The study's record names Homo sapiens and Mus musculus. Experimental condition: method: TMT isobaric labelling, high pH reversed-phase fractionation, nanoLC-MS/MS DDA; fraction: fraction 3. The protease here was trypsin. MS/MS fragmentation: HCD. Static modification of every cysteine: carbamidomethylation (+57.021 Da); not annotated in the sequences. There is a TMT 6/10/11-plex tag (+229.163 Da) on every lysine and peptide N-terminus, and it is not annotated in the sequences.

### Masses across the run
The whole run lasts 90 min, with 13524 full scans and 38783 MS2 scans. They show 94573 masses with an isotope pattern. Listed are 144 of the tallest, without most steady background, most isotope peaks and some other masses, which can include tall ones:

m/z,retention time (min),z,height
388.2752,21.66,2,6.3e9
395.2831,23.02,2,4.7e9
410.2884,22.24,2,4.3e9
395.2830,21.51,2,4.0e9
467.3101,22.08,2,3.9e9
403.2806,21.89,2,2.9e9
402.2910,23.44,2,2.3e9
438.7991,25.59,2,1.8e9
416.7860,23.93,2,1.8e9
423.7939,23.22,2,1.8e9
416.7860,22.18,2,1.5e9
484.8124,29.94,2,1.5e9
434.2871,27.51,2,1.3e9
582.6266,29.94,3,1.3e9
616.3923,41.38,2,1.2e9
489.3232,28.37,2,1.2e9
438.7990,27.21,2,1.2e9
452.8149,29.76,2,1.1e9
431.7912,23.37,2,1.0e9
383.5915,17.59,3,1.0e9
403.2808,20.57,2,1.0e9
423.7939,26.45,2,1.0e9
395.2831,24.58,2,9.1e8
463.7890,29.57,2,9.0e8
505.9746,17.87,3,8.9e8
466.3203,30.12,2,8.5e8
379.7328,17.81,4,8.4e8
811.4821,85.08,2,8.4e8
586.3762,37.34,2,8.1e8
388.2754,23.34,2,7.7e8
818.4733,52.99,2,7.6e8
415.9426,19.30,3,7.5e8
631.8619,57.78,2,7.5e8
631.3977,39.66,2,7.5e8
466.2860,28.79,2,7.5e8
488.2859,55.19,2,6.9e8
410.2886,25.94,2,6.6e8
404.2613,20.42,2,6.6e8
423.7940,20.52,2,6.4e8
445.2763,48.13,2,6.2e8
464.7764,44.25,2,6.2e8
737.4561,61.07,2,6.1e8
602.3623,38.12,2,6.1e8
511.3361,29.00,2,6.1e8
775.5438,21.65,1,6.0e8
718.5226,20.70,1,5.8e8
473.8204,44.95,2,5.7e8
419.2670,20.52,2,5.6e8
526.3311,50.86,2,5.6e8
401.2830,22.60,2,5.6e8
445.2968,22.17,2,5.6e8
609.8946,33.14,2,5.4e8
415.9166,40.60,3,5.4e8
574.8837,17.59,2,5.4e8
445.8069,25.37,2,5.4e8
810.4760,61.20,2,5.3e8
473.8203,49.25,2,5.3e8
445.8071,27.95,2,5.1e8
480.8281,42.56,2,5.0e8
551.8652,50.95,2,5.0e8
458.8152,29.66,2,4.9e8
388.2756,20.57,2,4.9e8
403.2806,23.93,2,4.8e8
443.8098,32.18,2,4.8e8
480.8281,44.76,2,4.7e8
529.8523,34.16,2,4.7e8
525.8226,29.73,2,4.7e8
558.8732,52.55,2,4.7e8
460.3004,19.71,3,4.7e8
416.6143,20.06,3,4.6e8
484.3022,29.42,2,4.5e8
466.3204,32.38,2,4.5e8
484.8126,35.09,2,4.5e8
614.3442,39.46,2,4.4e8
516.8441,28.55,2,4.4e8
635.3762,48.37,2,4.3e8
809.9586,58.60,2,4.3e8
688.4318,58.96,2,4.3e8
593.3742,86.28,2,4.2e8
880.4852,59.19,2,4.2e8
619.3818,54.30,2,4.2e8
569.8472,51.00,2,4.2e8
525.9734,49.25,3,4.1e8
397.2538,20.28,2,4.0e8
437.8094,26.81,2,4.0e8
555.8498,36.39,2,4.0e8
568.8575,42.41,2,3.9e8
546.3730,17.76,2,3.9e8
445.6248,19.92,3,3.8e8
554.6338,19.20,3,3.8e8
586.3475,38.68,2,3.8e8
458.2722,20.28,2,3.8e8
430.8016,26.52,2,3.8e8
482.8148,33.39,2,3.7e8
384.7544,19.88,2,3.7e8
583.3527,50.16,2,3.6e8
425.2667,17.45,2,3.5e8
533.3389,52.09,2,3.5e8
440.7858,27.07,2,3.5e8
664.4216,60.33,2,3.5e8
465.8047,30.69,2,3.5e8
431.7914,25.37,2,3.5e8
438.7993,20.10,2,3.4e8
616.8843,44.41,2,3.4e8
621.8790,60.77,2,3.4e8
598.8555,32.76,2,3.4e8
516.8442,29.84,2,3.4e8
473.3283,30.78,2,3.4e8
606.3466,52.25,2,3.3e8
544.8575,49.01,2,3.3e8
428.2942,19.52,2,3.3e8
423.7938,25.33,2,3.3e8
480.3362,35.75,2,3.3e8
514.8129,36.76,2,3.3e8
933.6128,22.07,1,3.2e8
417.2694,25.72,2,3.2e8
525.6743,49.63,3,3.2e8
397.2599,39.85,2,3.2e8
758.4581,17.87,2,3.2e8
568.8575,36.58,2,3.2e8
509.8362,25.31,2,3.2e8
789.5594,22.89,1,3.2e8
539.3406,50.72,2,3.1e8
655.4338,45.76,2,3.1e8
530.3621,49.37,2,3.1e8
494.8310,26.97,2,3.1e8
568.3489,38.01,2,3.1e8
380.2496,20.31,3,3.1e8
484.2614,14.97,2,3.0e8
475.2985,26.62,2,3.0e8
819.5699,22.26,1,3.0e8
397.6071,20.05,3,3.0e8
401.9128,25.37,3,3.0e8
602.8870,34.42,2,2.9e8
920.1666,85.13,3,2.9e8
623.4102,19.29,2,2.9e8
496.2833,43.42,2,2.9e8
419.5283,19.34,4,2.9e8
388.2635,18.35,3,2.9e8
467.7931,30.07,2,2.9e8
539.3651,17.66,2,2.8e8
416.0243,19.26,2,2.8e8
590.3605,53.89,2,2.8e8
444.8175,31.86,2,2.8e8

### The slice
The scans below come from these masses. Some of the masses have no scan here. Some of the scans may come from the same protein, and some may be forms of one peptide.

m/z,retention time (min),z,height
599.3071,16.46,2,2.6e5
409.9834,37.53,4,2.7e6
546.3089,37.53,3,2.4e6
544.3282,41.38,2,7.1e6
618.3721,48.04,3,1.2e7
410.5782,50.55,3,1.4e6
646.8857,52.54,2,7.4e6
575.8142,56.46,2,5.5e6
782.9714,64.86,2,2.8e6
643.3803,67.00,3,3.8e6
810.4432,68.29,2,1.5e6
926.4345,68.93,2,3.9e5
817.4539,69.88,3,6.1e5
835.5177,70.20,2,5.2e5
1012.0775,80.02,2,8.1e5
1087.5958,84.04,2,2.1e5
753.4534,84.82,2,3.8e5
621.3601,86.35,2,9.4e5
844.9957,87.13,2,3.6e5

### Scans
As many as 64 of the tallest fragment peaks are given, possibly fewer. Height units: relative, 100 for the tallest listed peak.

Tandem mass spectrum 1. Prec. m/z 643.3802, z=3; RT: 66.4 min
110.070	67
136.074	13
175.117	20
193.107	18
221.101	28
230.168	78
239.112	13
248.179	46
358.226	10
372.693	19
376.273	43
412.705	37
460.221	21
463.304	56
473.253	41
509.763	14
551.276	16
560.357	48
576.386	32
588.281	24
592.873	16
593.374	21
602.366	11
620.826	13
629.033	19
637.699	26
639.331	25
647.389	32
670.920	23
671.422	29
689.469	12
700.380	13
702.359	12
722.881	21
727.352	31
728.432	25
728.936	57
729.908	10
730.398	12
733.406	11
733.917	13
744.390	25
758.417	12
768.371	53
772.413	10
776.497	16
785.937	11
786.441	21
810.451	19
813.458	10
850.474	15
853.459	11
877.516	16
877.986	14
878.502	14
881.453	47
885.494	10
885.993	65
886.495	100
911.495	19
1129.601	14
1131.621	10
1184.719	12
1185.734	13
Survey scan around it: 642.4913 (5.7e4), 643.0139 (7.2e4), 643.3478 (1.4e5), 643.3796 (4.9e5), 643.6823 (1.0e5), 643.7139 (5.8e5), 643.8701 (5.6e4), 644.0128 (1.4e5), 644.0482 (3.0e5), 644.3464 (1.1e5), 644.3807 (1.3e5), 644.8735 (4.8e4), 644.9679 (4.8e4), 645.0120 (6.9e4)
Suggested sequence: QDDRPPLTSLLSK
Match confidence: 99%
From: Cytoskeleton-associated protein 5 (Ckap5, A2AGT5)
Fragment assignments: y1 +K (376.273); y2 +S (463.304); y3 +L (576.386); y4 +L (689.469); y5 +S (776.497); y9 (1184.719); y9²⁺ (592.873); y10²⁺ +R (670.920); y11²⁺ +D (728.432); y12²⁺ +D (785.937); b1 +Q (358.226); b2 +D (473.253); b3 +D (588.281); b4²⁺ +R (372.693); b11²⁺ (733.406); b4-NH3 (727.352); b5-NH3²⁺ (412.705); p-NH3³⁺ (637.699); tag ion (230.168); y9²⁺ iso1 (593.374); y10²⁺ iso1 (671.422); y12²⁺ iso1 (786.441)

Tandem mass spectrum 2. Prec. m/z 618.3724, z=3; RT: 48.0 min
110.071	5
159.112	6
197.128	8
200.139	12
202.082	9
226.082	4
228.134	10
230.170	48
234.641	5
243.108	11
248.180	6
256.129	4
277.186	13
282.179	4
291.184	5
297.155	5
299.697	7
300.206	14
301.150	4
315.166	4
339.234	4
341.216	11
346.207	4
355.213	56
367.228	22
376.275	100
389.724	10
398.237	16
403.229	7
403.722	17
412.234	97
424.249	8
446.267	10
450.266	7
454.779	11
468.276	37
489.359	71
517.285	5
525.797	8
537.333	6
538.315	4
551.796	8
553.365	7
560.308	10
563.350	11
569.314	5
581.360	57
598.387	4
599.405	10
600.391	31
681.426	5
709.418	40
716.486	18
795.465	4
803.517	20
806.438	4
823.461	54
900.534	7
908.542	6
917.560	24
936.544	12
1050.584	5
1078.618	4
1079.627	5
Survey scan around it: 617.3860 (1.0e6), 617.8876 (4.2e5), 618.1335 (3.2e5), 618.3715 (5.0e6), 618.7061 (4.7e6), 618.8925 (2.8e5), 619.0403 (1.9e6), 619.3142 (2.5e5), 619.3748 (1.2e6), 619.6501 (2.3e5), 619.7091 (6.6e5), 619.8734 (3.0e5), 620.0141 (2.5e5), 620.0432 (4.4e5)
Suggested sequence: HTLQNINSVQLK
Match confidence: 99%
From: Cytoskeleton-associated protein 5 (Ckap5, A2AGT5)
Fragment assignments: y1 +K (376.275); y2 +L (489.359); y4 +VQ (716.486); y5 +S (803.517); y6 +N (917.560); b1 +H (367.228); b2 +T (468.276); b2²⁺ (234.641); b3 +L (581.360); b3²⁺ (291.184); b4 +Q (709.418); b4²⁺ (355.213); b5 +N (823.461); b5²⁺ (412.234); b6 +I (936.544); b7 +N (1050.584); b7²⁺ (525.797); b8²⁺ +S (569.314); y3-H2O (599.405); y3-NH3 (600.391); y6-NH3 (900.534); b2-H2O (450.266); b3-H2O (563.350); b3-H2O²⁺ (282.179); b4-H2O²⁺ (346.207); b5-NH3 (806.438); b5-H2O²⁺ (403.229); b5-NH3²⁺ (403.722); b7-NH3²⁺ (517.285); b8-H2O²⁺ (560.308); a1 (339.234); a3 (553.365); a4 (681.426); a5 (795.465); internal-NI-CO (200.139); internal-NS (202.082); internal-NI (228.134); internal-QN (243.108); internal-INS-H2O (297.155); internal-NSV (301.150); internal-INS (315.166); internal-VQL (341.216); immonium H (110.071); tag ion (230.170)

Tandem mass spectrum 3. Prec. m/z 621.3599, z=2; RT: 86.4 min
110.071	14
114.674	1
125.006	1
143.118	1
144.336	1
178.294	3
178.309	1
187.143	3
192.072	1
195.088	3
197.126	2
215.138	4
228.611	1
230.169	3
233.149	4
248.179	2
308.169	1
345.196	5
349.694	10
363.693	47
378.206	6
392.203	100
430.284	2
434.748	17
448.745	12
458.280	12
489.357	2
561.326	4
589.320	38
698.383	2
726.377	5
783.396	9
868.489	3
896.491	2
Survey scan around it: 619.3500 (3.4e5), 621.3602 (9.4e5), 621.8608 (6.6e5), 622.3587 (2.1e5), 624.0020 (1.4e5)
Suggested sequence: DLMHGLITL
Match confidence: 99%
From: Cytoskeleton-associated protein 5 (Ckap5, A2AGT5)
Fragment assignments: y2 +TL (233.149); b1 +D (345.196); b2 +L (458.280); b3 +M (589.320); b4 +H (726.377); b4²⁺ (363.693); b5 +G (783.396); b5²⁺ (392.203); b6 +L (896.491); b6²⁺ (448.745); y2-H2O (215.138); a2 (430.284); a3 (561.326); a4 (698.383); a6 (868.489); internal-HG (195.088); internal-HGL (308.169); immonium H (110.071); tag ion (230.169)

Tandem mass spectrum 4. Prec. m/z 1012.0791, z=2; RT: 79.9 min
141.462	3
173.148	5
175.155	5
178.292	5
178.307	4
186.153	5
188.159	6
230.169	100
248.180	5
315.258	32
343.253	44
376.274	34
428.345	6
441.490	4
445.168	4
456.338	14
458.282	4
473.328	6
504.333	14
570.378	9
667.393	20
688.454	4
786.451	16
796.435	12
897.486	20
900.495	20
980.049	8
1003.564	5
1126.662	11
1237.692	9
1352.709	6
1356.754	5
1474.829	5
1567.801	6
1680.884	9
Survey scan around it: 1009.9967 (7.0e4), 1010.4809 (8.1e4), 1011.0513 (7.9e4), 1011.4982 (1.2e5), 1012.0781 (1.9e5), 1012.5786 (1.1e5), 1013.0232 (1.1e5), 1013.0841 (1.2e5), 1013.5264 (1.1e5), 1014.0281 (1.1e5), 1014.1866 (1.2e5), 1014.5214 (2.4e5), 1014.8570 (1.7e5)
Suggested sequence: IINTDNLLTEYQK
Match confidence: 99%
From: Little elongation complex subunit 1 (Ice1, E9Q286)
Fragment assignments: y1 +K (376.274); y2 +Q (504.333); y3 +Y (667.393); y4 +E (796.435); y5 +T (897.486); y8 +NLL (1237.692); y9 +D (1352.709); y11 +NT (1567.801); y12 +I (1680.884); b1 +I (343.253); b2 +I (456.338); b3 +N (570.378); b5 +TD (786.451); b6 +N (900.495); b8 +LL (1126.662); b10 +TE (1356.754); a1 (315.258); a2 (428.345); p-NH3²⁺ (1003.564); internal-NTDN (445.168); tag ion (230.169)

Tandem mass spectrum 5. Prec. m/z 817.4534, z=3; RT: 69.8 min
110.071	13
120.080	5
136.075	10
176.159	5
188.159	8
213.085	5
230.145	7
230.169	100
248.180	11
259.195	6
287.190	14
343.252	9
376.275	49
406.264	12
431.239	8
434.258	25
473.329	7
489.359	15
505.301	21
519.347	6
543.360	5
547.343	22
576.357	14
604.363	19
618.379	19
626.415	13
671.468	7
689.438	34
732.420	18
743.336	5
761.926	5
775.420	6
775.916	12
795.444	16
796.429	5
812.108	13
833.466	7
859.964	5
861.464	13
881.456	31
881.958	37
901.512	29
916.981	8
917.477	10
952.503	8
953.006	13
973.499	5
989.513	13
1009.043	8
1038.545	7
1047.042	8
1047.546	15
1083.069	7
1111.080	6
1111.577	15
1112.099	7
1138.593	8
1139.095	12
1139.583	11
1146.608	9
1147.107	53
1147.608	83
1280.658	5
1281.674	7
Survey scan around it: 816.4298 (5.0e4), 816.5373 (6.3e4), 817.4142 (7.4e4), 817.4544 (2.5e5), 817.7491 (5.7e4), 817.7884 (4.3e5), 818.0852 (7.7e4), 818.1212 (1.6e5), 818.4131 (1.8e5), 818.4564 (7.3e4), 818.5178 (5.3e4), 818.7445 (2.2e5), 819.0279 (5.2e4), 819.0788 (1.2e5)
Suggested sequence: GFLANEQYGALRPDLAEK
Match confidence: 99%
From: 5'(3')-deoxyribonucleotidase, cytosolic type (Nt5c, Q9JM14)
Fragment assignments: y1 +K (376.275); y3 +AE (576.357); y4 +L (689.438); y6 +PD (901.512); y12²⁺ (795.444); y13²⁺ +E (859.964); y14²⁺ +N (916.981); y15²⁺ +A (952.503); y16²⁺ +L (1009.043); b1 +G (287.190); b2 +F (434.258); b3 +L (547.343); b4 +A (618.379); b5 +N (732.420); b6 +E (861.464); b7 +Q (989.513); b12²⁺ (775.420); b14²⁺ +PD (881.456); a1 (259.195); a2 (406.264); a3 (519.347); a6 (833.466); immonium F (120.080); immonium Y (136.075); tag ion (230.169); b14²⁺ iso1 (881.958); y14²⁺ iso1 (917.477); y15²⁺ iso1 (953.006)

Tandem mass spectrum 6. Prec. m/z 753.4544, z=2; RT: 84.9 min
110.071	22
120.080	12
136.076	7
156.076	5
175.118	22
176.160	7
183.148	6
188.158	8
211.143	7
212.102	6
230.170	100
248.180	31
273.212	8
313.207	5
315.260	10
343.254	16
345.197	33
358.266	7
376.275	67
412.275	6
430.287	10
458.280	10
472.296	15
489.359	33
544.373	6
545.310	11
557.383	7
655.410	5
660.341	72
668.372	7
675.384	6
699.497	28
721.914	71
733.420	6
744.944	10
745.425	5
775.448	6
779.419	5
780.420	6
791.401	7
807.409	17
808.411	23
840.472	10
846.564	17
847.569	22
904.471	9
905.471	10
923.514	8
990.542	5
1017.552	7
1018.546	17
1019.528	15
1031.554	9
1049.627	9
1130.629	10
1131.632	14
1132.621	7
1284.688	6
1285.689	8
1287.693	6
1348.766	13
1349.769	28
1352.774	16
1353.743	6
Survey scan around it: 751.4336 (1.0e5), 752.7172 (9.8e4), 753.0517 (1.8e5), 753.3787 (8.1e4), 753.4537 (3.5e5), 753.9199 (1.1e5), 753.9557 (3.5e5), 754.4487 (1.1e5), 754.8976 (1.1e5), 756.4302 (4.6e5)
Suggested sequence: DLSDFPLIK
Match confidence: 99%
From: DNA mismatch repair protein Msh3 (Msh3, P13705)
Fragment assignments: y1 +K (376.275); y2 +I (489.359); y4 +PL (699.497); y5 +F (846.564); b1 +D (345.197); b2 +L (458.280); b3 +S (545.310); b4 +D (660.341); b5 +F (807.409); b7 +PL (1017.552); b8 +I (1130.629); y1-H2O (358.266); y6-H2O²⁺ (472.296); a2 (430.287); a5 (779.419); p-NH3²⁺ (744.944); immonium F (120.080); tag ion (230.170)

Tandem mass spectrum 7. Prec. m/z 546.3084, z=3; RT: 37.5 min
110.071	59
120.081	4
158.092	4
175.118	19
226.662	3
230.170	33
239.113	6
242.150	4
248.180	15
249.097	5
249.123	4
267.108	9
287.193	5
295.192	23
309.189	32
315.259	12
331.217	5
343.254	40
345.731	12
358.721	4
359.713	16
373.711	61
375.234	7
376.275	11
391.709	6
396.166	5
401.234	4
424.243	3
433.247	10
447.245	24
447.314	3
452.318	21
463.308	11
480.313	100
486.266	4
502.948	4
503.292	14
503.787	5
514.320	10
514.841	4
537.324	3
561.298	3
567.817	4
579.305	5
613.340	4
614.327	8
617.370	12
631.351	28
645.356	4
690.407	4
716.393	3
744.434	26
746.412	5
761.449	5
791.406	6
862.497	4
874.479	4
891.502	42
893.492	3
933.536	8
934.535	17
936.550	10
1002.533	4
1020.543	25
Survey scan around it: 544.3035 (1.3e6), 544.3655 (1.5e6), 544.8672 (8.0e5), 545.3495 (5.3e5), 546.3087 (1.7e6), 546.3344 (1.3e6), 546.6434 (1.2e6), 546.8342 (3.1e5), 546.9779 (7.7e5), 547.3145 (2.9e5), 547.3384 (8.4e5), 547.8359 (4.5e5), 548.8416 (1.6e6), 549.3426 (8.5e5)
Suggested sequence: LHHEFLQQSLR
Match confidence: 99%
From: Mediator of RNA polymerase II transcription subunit 23 (Med23, Q80YQ2)
Fragment assignments: y1 +R (175.118); y3 +SL (375.234); y4 +Q (503.292); y5 +Q (631.351); y6 +L (744.434); y7 +F (891.502); y8 +E (1020.543); y9²⁺ +H (579.305); b1 +L (343.254); b2 +H (480.313); b3 +H (617.370); b3²⁺ (309.189); b4 +E (746.412); b4²⁺ (373.711); b5²⁺ +F (447.245); b6²⁺ +L (503.787); b7²⁺ +Q (567.817); y1-NH3 (158.092); y4-NH3 (486.266); y5-H2O (613.340); y5-NH3 (614.327); y7-NH3 (874.479); y8-H2O (1002.533); a1 (315.259); a2 (452.318); internal-HE-CO (239.113); internal-LQ (242.150); internal-HE-H2O (249.097); internal-HE (267.108); immonium H (110.071); immonium F (120.081); tag ion (230.170)

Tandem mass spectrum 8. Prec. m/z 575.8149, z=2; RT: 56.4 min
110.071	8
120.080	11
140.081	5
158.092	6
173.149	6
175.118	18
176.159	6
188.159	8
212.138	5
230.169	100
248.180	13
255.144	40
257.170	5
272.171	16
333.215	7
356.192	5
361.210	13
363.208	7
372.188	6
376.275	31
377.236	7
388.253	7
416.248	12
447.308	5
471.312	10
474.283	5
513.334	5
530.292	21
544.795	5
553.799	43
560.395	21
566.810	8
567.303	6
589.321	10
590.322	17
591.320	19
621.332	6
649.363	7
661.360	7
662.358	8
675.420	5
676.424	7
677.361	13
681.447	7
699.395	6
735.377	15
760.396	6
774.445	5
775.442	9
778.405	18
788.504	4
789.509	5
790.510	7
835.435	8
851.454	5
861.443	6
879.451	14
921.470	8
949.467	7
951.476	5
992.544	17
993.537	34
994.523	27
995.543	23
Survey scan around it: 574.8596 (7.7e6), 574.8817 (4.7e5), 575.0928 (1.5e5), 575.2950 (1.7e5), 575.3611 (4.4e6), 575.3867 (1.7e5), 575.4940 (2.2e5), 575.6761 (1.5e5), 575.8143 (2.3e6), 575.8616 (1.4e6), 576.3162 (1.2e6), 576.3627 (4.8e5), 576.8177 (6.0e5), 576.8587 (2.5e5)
Suggested sequence: WNFTTPR
Match confidence: 99%
From: Cytoskeleton-associated protein 5 (Ckap5, A2AGT5)
Fragment assignments: y1 +R (175.118); y2 +P (272.171); y5 +FTT (621.332); y6 +N (735.377); b1 +W (416.248); b2 +N (530.292); b3 +F (677.361); b4 +T (778.405); b5 +T (879.451); y1-NH3 (158.092); y2-NH3 (255.144); y3-NH3 (356.192); b4-H2O (760.396); b5-H2O (861.443); a1 (388.253); a3 (649.363); a5 (851.454); p-H2O²⁺ (566.810); p-NH3²⁺ (567.303); immonium F (120.080); tag ion (230.169)

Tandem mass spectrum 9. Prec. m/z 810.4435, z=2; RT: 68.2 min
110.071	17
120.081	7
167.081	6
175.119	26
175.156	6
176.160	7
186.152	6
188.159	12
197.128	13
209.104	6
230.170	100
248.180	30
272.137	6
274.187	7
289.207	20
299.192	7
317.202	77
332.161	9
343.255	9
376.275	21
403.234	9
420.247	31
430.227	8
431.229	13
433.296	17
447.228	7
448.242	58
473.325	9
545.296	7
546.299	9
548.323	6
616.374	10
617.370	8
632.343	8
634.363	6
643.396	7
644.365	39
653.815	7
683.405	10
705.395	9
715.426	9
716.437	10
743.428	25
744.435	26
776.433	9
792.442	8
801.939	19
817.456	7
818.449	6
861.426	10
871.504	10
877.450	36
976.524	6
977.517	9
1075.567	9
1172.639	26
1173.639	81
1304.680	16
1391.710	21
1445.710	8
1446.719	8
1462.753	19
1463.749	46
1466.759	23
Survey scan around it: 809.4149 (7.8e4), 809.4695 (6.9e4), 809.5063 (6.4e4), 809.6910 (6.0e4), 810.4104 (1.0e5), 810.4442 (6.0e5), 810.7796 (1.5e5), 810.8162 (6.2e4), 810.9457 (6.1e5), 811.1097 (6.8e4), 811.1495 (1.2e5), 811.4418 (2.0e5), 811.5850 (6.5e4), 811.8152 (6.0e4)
Suggested sequence: SMPVVPSFVASNR
Match confidence: 99%
From: E3 ubiquitin-protein ligase TTC3 (Ttc3, O88196)
Fragment assignments: y1 +R (175.119); y4 +ASN (447.228); y5 +V (546.299); y8 +PSF (877.450); y9 +V (976.524); y11 +PV (1172.639); b1 +S (317.202); b2 +M (448.242); b3 +P (545.296); b4 +V (644.365); b5 +V (743.428); b9 (1173.639); y2-NH3 (272.137); b2-H2O (430.227); a1 (289.207); a2 (420.247); p-NH3²⁺ (801.939); internal-PV (197.128); internal-PSF (332.161); internal-VPSF (431.229); immonium F (120.081); tag ion (230.170)

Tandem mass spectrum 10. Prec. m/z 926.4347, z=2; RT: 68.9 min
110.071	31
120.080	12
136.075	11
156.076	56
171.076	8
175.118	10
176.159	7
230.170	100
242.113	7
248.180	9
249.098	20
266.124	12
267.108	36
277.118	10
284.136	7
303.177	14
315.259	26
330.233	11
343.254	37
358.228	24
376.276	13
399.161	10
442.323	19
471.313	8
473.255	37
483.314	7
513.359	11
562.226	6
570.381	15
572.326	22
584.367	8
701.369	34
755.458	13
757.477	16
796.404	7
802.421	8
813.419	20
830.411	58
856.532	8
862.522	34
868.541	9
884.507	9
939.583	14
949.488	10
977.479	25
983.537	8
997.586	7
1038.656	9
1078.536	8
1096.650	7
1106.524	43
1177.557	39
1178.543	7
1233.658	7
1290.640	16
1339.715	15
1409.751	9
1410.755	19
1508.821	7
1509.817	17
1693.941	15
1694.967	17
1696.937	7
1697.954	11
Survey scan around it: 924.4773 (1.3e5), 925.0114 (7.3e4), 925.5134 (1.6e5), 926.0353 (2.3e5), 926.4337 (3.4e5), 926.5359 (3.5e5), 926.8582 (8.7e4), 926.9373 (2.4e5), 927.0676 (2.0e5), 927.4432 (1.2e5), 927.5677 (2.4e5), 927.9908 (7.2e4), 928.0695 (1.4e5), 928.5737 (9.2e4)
Suggested sequence: QDVEEFEALYDQH
Match confidence: 99%
From: E3 ubiquitin-protein ligase TTC3 (Ttc3, O88196)
Fragment assignments: y1 +H (156.076); y2 +Q (284.136); y3 +D (399.161); y4 +Y (562.226); b1 +Q (358.228); b2 +D (473.255); b3 +V (572.326); b4 +E (701.369); b5 +E (830.411); b6 +F (977.479); b7 +E (1106.524); b8 +A (1177.557); b9 +L (1290.640); y2-H2O (266.124); y2-NH3 (267.108); a1 (330.233); a6 (949.488); internal-EF (277.118); immonium H (110.071); immonium F (120.080); immonium Y (136.075); tag ion (230.170)

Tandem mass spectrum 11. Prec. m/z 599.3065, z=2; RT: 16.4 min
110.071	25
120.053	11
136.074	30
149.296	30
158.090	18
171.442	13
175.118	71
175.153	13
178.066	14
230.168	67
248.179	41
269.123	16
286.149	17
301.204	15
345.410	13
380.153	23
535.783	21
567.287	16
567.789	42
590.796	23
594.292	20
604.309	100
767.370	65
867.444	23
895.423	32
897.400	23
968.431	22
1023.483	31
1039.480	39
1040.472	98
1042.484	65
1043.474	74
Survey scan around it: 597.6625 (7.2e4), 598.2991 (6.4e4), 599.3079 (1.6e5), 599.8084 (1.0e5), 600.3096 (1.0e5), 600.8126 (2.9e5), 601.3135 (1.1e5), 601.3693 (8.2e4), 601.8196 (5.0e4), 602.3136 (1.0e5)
Suggested sequence: ASSEYQQR
Match confidence: 95%
From: Little elongation complex subunit 1 (Ice1, E9Q286)
Fragment assignments: y1 +R (175.118); y4 +YQQ (594.292); y7 +SSE (897.400); b1 +A (301.204); b4 +SSE (604.309); b5 +Y (767.370); b6 +Q (895.423); b7 +Q (1023.483); y1-NH3 (158.090); y2-NH3 (286.149); p-NH3²⁺ (590.796); immonium Y (136.074); tag ion (230.168)

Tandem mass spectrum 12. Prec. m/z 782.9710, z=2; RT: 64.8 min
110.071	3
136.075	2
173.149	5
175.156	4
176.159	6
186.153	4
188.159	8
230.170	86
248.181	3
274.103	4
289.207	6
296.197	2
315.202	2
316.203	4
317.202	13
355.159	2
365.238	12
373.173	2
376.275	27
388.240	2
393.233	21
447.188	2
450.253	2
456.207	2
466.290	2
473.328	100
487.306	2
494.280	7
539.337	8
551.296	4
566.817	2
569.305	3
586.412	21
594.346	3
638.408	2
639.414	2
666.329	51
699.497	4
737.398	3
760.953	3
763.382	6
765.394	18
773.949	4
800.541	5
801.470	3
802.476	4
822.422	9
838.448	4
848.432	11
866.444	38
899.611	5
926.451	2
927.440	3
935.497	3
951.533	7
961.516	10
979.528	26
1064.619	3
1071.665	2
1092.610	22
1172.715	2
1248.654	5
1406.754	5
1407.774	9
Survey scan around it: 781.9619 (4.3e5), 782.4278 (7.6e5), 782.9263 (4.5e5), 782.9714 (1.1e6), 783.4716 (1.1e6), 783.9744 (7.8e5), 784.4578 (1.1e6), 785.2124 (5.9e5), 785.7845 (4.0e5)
Suggested sequence: YTGDVTILPK
Match confidence: 99%
From: E3 ubiquitin-protein ligase TTC3 (Ttc3, O88196)
Fragment assignments: y1 +K (376.275); y2 +P (473.328); y3 +L (586.412); y4 +I (699.497); y5 +T (800.541); y6 +V (899.611); y8 +GD (1071.665); y9 +T (1172.715); b1 +Y (393.233); b2 +T (494.280); b3 +G (551.296); b4 +D (666.329); b5 +V (765.394); b6 +T (866.444); b7 +I (979.528); b8 +L (1092.610); b6-H2O (848.432); b7-H2O (961.516); a1 (365.238); a2 (466.290); a5 (737.398); a6 (838.448); a7 (951.533); a8 (1064.619); internal-TGD (274.103); internal-TGDV (373.173); immonium Y (136.075); tag ion (230.170)

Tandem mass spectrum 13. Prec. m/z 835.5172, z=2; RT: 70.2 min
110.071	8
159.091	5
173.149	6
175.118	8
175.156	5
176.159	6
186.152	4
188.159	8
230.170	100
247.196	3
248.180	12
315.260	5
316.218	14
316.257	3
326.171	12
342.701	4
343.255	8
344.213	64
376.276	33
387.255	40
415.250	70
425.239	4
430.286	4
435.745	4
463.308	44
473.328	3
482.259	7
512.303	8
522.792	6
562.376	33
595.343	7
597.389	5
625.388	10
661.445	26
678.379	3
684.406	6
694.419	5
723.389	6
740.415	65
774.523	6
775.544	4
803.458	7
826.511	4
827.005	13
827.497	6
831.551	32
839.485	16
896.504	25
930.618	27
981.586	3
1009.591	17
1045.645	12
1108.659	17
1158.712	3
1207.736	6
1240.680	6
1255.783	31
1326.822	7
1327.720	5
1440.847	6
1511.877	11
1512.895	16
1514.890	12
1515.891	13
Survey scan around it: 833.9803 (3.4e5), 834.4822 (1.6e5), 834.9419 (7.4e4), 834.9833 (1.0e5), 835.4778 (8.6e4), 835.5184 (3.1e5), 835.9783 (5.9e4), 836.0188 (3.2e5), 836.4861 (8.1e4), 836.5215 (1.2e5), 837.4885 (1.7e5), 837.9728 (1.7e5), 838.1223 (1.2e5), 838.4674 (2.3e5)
Suggested sequence: NAPIDVGIVVSK
Match confidence: 99%
From: Little elongation complex subunit 1 (Ice1, E9Q286)
Fragment assignments: y1 +K (376.276); y2 +S (463.308); y3 +V (562.376); y4 +V (661.445); y5 +I (774.523); y6 +G (831.551); y7 +V (930.618); y8 +D (1045.645); y10 +PI (1255.783); y11 +A (1326.822); b1 +N (344.213); b2 +A (415.250); b3 +P (512.303); b4 +I (625.388); b5 +D (740.415); b6 +V (839.485); b7 +G (896.504); b8 +I (1009.591); b9 +V (1108.659); b10 +V (1207.736); b5-NH3 (723.389); a1 (316.218); a2 (387.255); a4 (597.389); p-H2O²⁺ (826.511); p-NH3²⁺ (827.005); internal-PID (326.171); internal-PIDV (425.239); internal-PIDVG (482.259); internal-PIDVGI (595.343); tag ion (230.170)

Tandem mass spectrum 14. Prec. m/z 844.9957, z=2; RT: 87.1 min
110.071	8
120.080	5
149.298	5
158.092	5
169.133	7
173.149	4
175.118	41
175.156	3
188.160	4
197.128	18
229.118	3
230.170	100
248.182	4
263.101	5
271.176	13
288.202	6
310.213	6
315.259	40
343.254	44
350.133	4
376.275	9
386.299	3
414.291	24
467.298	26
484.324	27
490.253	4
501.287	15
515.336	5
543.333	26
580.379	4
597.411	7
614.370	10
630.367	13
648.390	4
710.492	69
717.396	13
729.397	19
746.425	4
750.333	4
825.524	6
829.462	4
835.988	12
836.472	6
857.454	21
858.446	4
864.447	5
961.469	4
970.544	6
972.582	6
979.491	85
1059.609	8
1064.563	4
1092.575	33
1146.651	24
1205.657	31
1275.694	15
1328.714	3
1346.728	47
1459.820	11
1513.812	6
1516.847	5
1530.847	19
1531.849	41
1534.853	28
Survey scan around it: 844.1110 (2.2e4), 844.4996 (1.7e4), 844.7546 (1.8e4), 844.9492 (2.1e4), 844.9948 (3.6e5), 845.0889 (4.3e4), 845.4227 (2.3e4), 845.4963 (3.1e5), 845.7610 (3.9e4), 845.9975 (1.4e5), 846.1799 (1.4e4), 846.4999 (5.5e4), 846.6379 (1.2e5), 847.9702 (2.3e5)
Suggested sequence: IAESSFDLLPVIR
Match confidence: 99%
From: Little elongation complex subunit 1 (Ice1, E9Q286)
Fragment assignments: y1 +R (175.118); y2 +I (288.202); y4 +PV (484.324); y5 +L (597.411); y6 +L (710.492); y7 +D (825.524); y8 +F (972.582); y9 +S (1059.609); y10 +S (1146.651); y11 +E (1275.694); y12 +A (1346.728); b1 +I (343.254); b2 +A (414.291); b3 +E (543.333); b4 +S (630.367); b5 +S (717.396); b7 +FD (979.491); b8 +L (1092.575); b9 +L (1205.657); y1-NH3 (158.092); y2-NH3 (271.176); y4-NH3 (467.298); y5-NH3 (580.379); y12-H2O (1328.714); a1 (315.259); a2 (386.299); a3 (515.336); p-H2O²⁺ (835.988); p-NH3²⁺ (836.472); internal-PV-CO (169.133); internal-PV (197.128); internal-DL (229.118); internal-FD (263.101); internal-LPV (310.213); internal-SFD (350.133); immonium F (120.080); tag ion (230.170)

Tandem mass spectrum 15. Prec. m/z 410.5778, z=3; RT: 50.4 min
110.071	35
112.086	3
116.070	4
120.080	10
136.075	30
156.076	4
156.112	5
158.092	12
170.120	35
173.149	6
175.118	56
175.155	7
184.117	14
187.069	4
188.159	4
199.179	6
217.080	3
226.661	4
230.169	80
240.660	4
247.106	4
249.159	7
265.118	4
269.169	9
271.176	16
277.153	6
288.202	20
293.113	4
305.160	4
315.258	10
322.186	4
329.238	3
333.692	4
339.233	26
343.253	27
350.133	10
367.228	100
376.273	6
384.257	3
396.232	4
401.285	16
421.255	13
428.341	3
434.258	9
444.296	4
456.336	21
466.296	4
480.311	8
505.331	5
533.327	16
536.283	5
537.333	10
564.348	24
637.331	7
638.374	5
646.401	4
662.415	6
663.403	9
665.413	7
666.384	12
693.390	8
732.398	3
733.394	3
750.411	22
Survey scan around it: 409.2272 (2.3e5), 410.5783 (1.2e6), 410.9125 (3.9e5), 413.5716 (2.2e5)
Suggested sequence: HLGEYLLR
Match confidence: 99%
From: Little elongation complex subunit 1 (Ice1, E9Q286)
Fragment assignments: y1 +R (175.118); y2 +L (288.202); y3 +L (401.285); y4 +Y (564.348); y5 +E (693.390); y6 +G (750.411); b1 +H (367.228); b1²⁺ (184.117); b2 +L (480.311); b2²⁺ (240.660); b3 +G (537.333); b3²⁺ (269.169); b4²⁺ +E (333.692); y1-NH3 (158.092); y2-NH3 (271.176); y3-NH3 (384.257); y6-H2O (732.398); a1 (339.233); internal-GE (187.069); internal-YL-CO (249.159); internal-EY-CO (265.118); internal-YL (277.153); internal-EY (293.113); internal-GEY (350.133); immonium H (110.071); immonium R-NH3 (112.086); immonium Y (136.075); tag ion (230.169)

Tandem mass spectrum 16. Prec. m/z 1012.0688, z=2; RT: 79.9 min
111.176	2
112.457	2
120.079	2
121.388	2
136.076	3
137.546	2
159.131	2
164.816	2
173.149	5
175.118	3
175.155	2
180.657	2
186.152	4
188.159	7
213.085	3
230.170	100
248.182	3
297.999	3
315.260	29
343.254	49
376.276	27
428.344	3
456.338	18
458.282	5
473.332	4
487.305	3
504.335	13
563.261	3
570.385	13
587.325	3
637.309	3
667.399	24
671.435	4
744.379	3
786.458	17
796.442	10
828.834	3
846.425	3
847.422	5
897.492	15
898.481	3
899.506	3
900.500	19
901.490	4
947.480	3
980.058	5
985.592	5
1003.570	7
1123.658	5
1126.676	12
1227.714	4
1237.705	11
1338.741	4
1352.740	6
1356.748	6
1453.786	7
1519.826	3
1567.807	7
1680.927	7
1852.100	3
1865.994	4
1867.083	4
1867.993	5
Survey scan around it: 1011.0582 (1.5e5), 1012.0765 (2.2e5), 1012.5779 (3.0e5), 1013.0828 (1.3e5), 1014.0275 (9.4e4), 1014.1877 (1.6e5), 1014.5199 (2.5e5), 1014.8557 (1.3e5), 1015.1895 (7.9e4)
The same precursor as scan 4 and at about the same time. Shared peaks include that scan's b10, y1, y2, y3, y4, y5, y8 and y11.
Suggested sequence: IINTDNLLTEYQK
Match confidence: 90%
From: Little elongation complex subunit 1 (Ice1, E9Q286)
Fragment assignments: y1 +K (376.276); y2 +Q (504.335); y3 +Y (667.399); y4 +E (796.442); y5 +T (897.492); y7 +LL (1123.658); y8 +N (1237.705); y9 +D (1352.740); y10 +T (1453.786); y11 +N (1567.807); y12 +I (1680.927); b1 +I (343.254); b2 +I (456.338); b3 +N (570.385); b4 +T (671.435); b5 +D (786.458); b6 +N (900.500); b8 +LL (1126.676); b9 +T (1227.714); b10 +E (1356.748); b11 +Y (1519.826); y2-NH3 (487.305); b10-H2O (1338.741); a1 (315.260); a2 (428.344); p-NH3²⁺ (1003.570); immonium Y (136.076); tag ion (230.170)

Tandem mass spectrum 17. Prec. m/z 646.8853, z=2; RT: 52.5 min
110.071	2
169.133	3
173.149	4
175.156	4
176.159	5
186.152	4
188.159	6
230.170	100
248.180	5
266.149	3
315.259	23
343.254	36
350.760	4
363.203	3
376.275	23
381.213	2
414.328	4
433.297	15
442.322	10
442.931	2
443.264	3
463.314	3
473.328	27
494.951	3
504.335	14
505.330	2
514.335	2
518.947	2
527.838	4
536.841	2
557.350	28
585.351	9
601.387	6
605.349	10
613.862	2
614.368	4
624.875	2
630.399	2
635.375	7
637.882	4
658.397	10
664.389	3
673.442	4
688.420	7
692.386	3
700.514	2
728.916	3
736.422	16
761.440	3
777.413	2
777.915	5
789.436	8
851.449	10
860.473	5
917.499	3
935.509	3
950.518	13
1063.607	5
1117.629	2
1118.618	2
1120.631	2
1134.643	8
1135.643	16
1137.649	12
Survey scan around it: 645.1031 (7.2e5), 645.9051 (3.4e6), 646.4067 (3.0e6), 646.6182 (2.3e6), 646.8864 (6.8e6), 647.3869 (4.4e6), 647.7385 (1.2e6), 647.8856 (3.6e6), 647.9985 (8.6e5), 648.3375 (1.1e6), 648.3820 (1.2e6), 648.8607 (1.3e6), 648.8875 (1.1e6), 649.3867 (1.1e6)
Suggested sequence: LVDTMAGK
Match confidence: 99%
From: Mediator of RNA polymerase II transcription subunit 23 (Med23, Q80YQ2)
Fragment assignments: y1 +K (376.275); y2 +G (433.297); y3 +A (504.335); y4 +M (635.375); y5 +T (736.422); y6 +D (851.449); y7 +V (950.518); b1 +L (343.254); b2 +V (442.322); b3 +D (557.350); b4 +T (658.397); b5 +M (789.436); b6 +A (860.473); b7 +G (917.499); a1 (315.259); a2 (414.328); a4 (630.399); a5 (761.440); p-H2O²⁺ (637.882); tag ion (230.170)

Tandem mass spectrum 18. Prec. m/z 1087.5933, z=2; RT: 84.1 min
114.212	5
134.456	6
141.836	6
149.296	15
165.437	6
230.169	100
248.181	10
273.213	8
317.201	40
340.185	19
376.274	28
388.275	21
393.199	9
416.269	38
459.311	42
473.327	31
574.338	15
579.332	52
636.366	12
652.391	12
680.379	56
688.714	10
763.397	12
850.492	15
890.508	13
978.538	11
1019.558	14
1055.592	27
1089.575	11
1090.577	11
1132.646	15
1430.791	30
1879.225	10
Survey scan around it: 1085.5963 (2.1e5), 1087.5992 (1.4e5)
Suggested sequence: SVYTPLELQYLDM(+15.99)K
Match confidence: 99%
From: DNA mismatch repair protein Msh3 (Msh3, P13705)
Fragment assignments: y1 +K (376.274); b1 +S (317.201); b2 +V (416.269); b3 +Y (579.332); b4 +T (680.379); b6 +PL (890.508); b7 +E (1019.558); b8 +L (1132.646); y2-CH4SO (459.311); y3-CH4SO (574.338); y6-CH4SO (978.538); a2 (388.275); p-CH4SO²⁺ (1055.592); internal-PLE (340.185); tag ion (230.169)

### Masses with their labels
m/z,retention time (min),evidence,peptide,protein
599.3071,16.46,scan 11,ASSEYQQR,Ice1
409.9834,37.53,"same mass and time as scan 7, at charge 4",LHHEFLQQSLR,Med23
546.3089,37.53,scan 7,LHHEFLQQSLR,Med23
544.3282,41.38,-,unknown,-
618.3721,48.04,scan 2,HTLQNINSVQLK,Ckap5
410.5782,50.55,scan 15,HLGEYLLR,Ice1
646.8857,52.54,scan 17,LVDTMAGK,Med23
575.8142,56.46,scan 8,WNFTTPR,Ckap5
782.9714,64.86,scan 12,YTGDVTILPK,Ttc3
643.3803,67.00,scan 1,QDDRPPLTSLLSK,Ckap5
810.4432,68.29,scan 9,SMPVVPSFVASNR,Ttc3
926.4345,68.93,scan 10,QDVEEFEALYDQH,Ttc3
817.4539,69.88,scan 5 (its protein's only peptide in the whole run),GFLANEQYGALRPDLAEK,Nt5c (rests on one peptide)
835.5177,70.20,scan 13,NAPIDVGIVVSK,Ice1
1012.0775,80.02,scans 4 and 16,IINTDNLLTEYQK,Ice1
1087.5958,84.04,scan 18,SVYTPLELQYLDM(+15.99)K,Msh3
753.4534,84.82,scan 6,DLSDFPLIK,Msh3
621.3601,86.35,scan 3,DLMHGLITL,Ckap5
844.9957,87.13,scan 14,IAESSFDLLPVIR,Ice1

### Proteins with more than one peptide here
- Scans 1, 2, 3 and 8: 4 peptides of Cytoskeleton-associated protein 5 (Ckap5, A2AGT5). These scans cover residues 201-212, 1183-1189, 1641-1649 and 1953-1965 of its 2032 residues.
- Scans 4, 11, 13, 14, 15 and 16: 5 peptides of Little elongation complex subunit 1 (Ice1, E9Q286). These scans cover residues 43-55, 778-785, 1887-1899, 1930-1937 and 2040-2051 of its 2241 residues.
- Scans 6 and 18: 2 peptides of DNA mismatch repair protein Msh3 (Msh3, P13705). These scans cover residues 185-198 and 660-668 of its 1091 residues.
- Scans 7 and 17: 2 peptides of Mediator of RNA polymerase II transcription subunit 23 (Med23, Q80YQ2). These scans cover residues 453-463 and 1075-1082 of its 1367 residues.
- Scans 9, 10 and 12: 3 peptides of E3 ubiquitin-protein ligase TTC3 (Ttc3, O88196). These scans cover residues 174-183, 1074-1086 and 1348-1360 of its 1979 residues.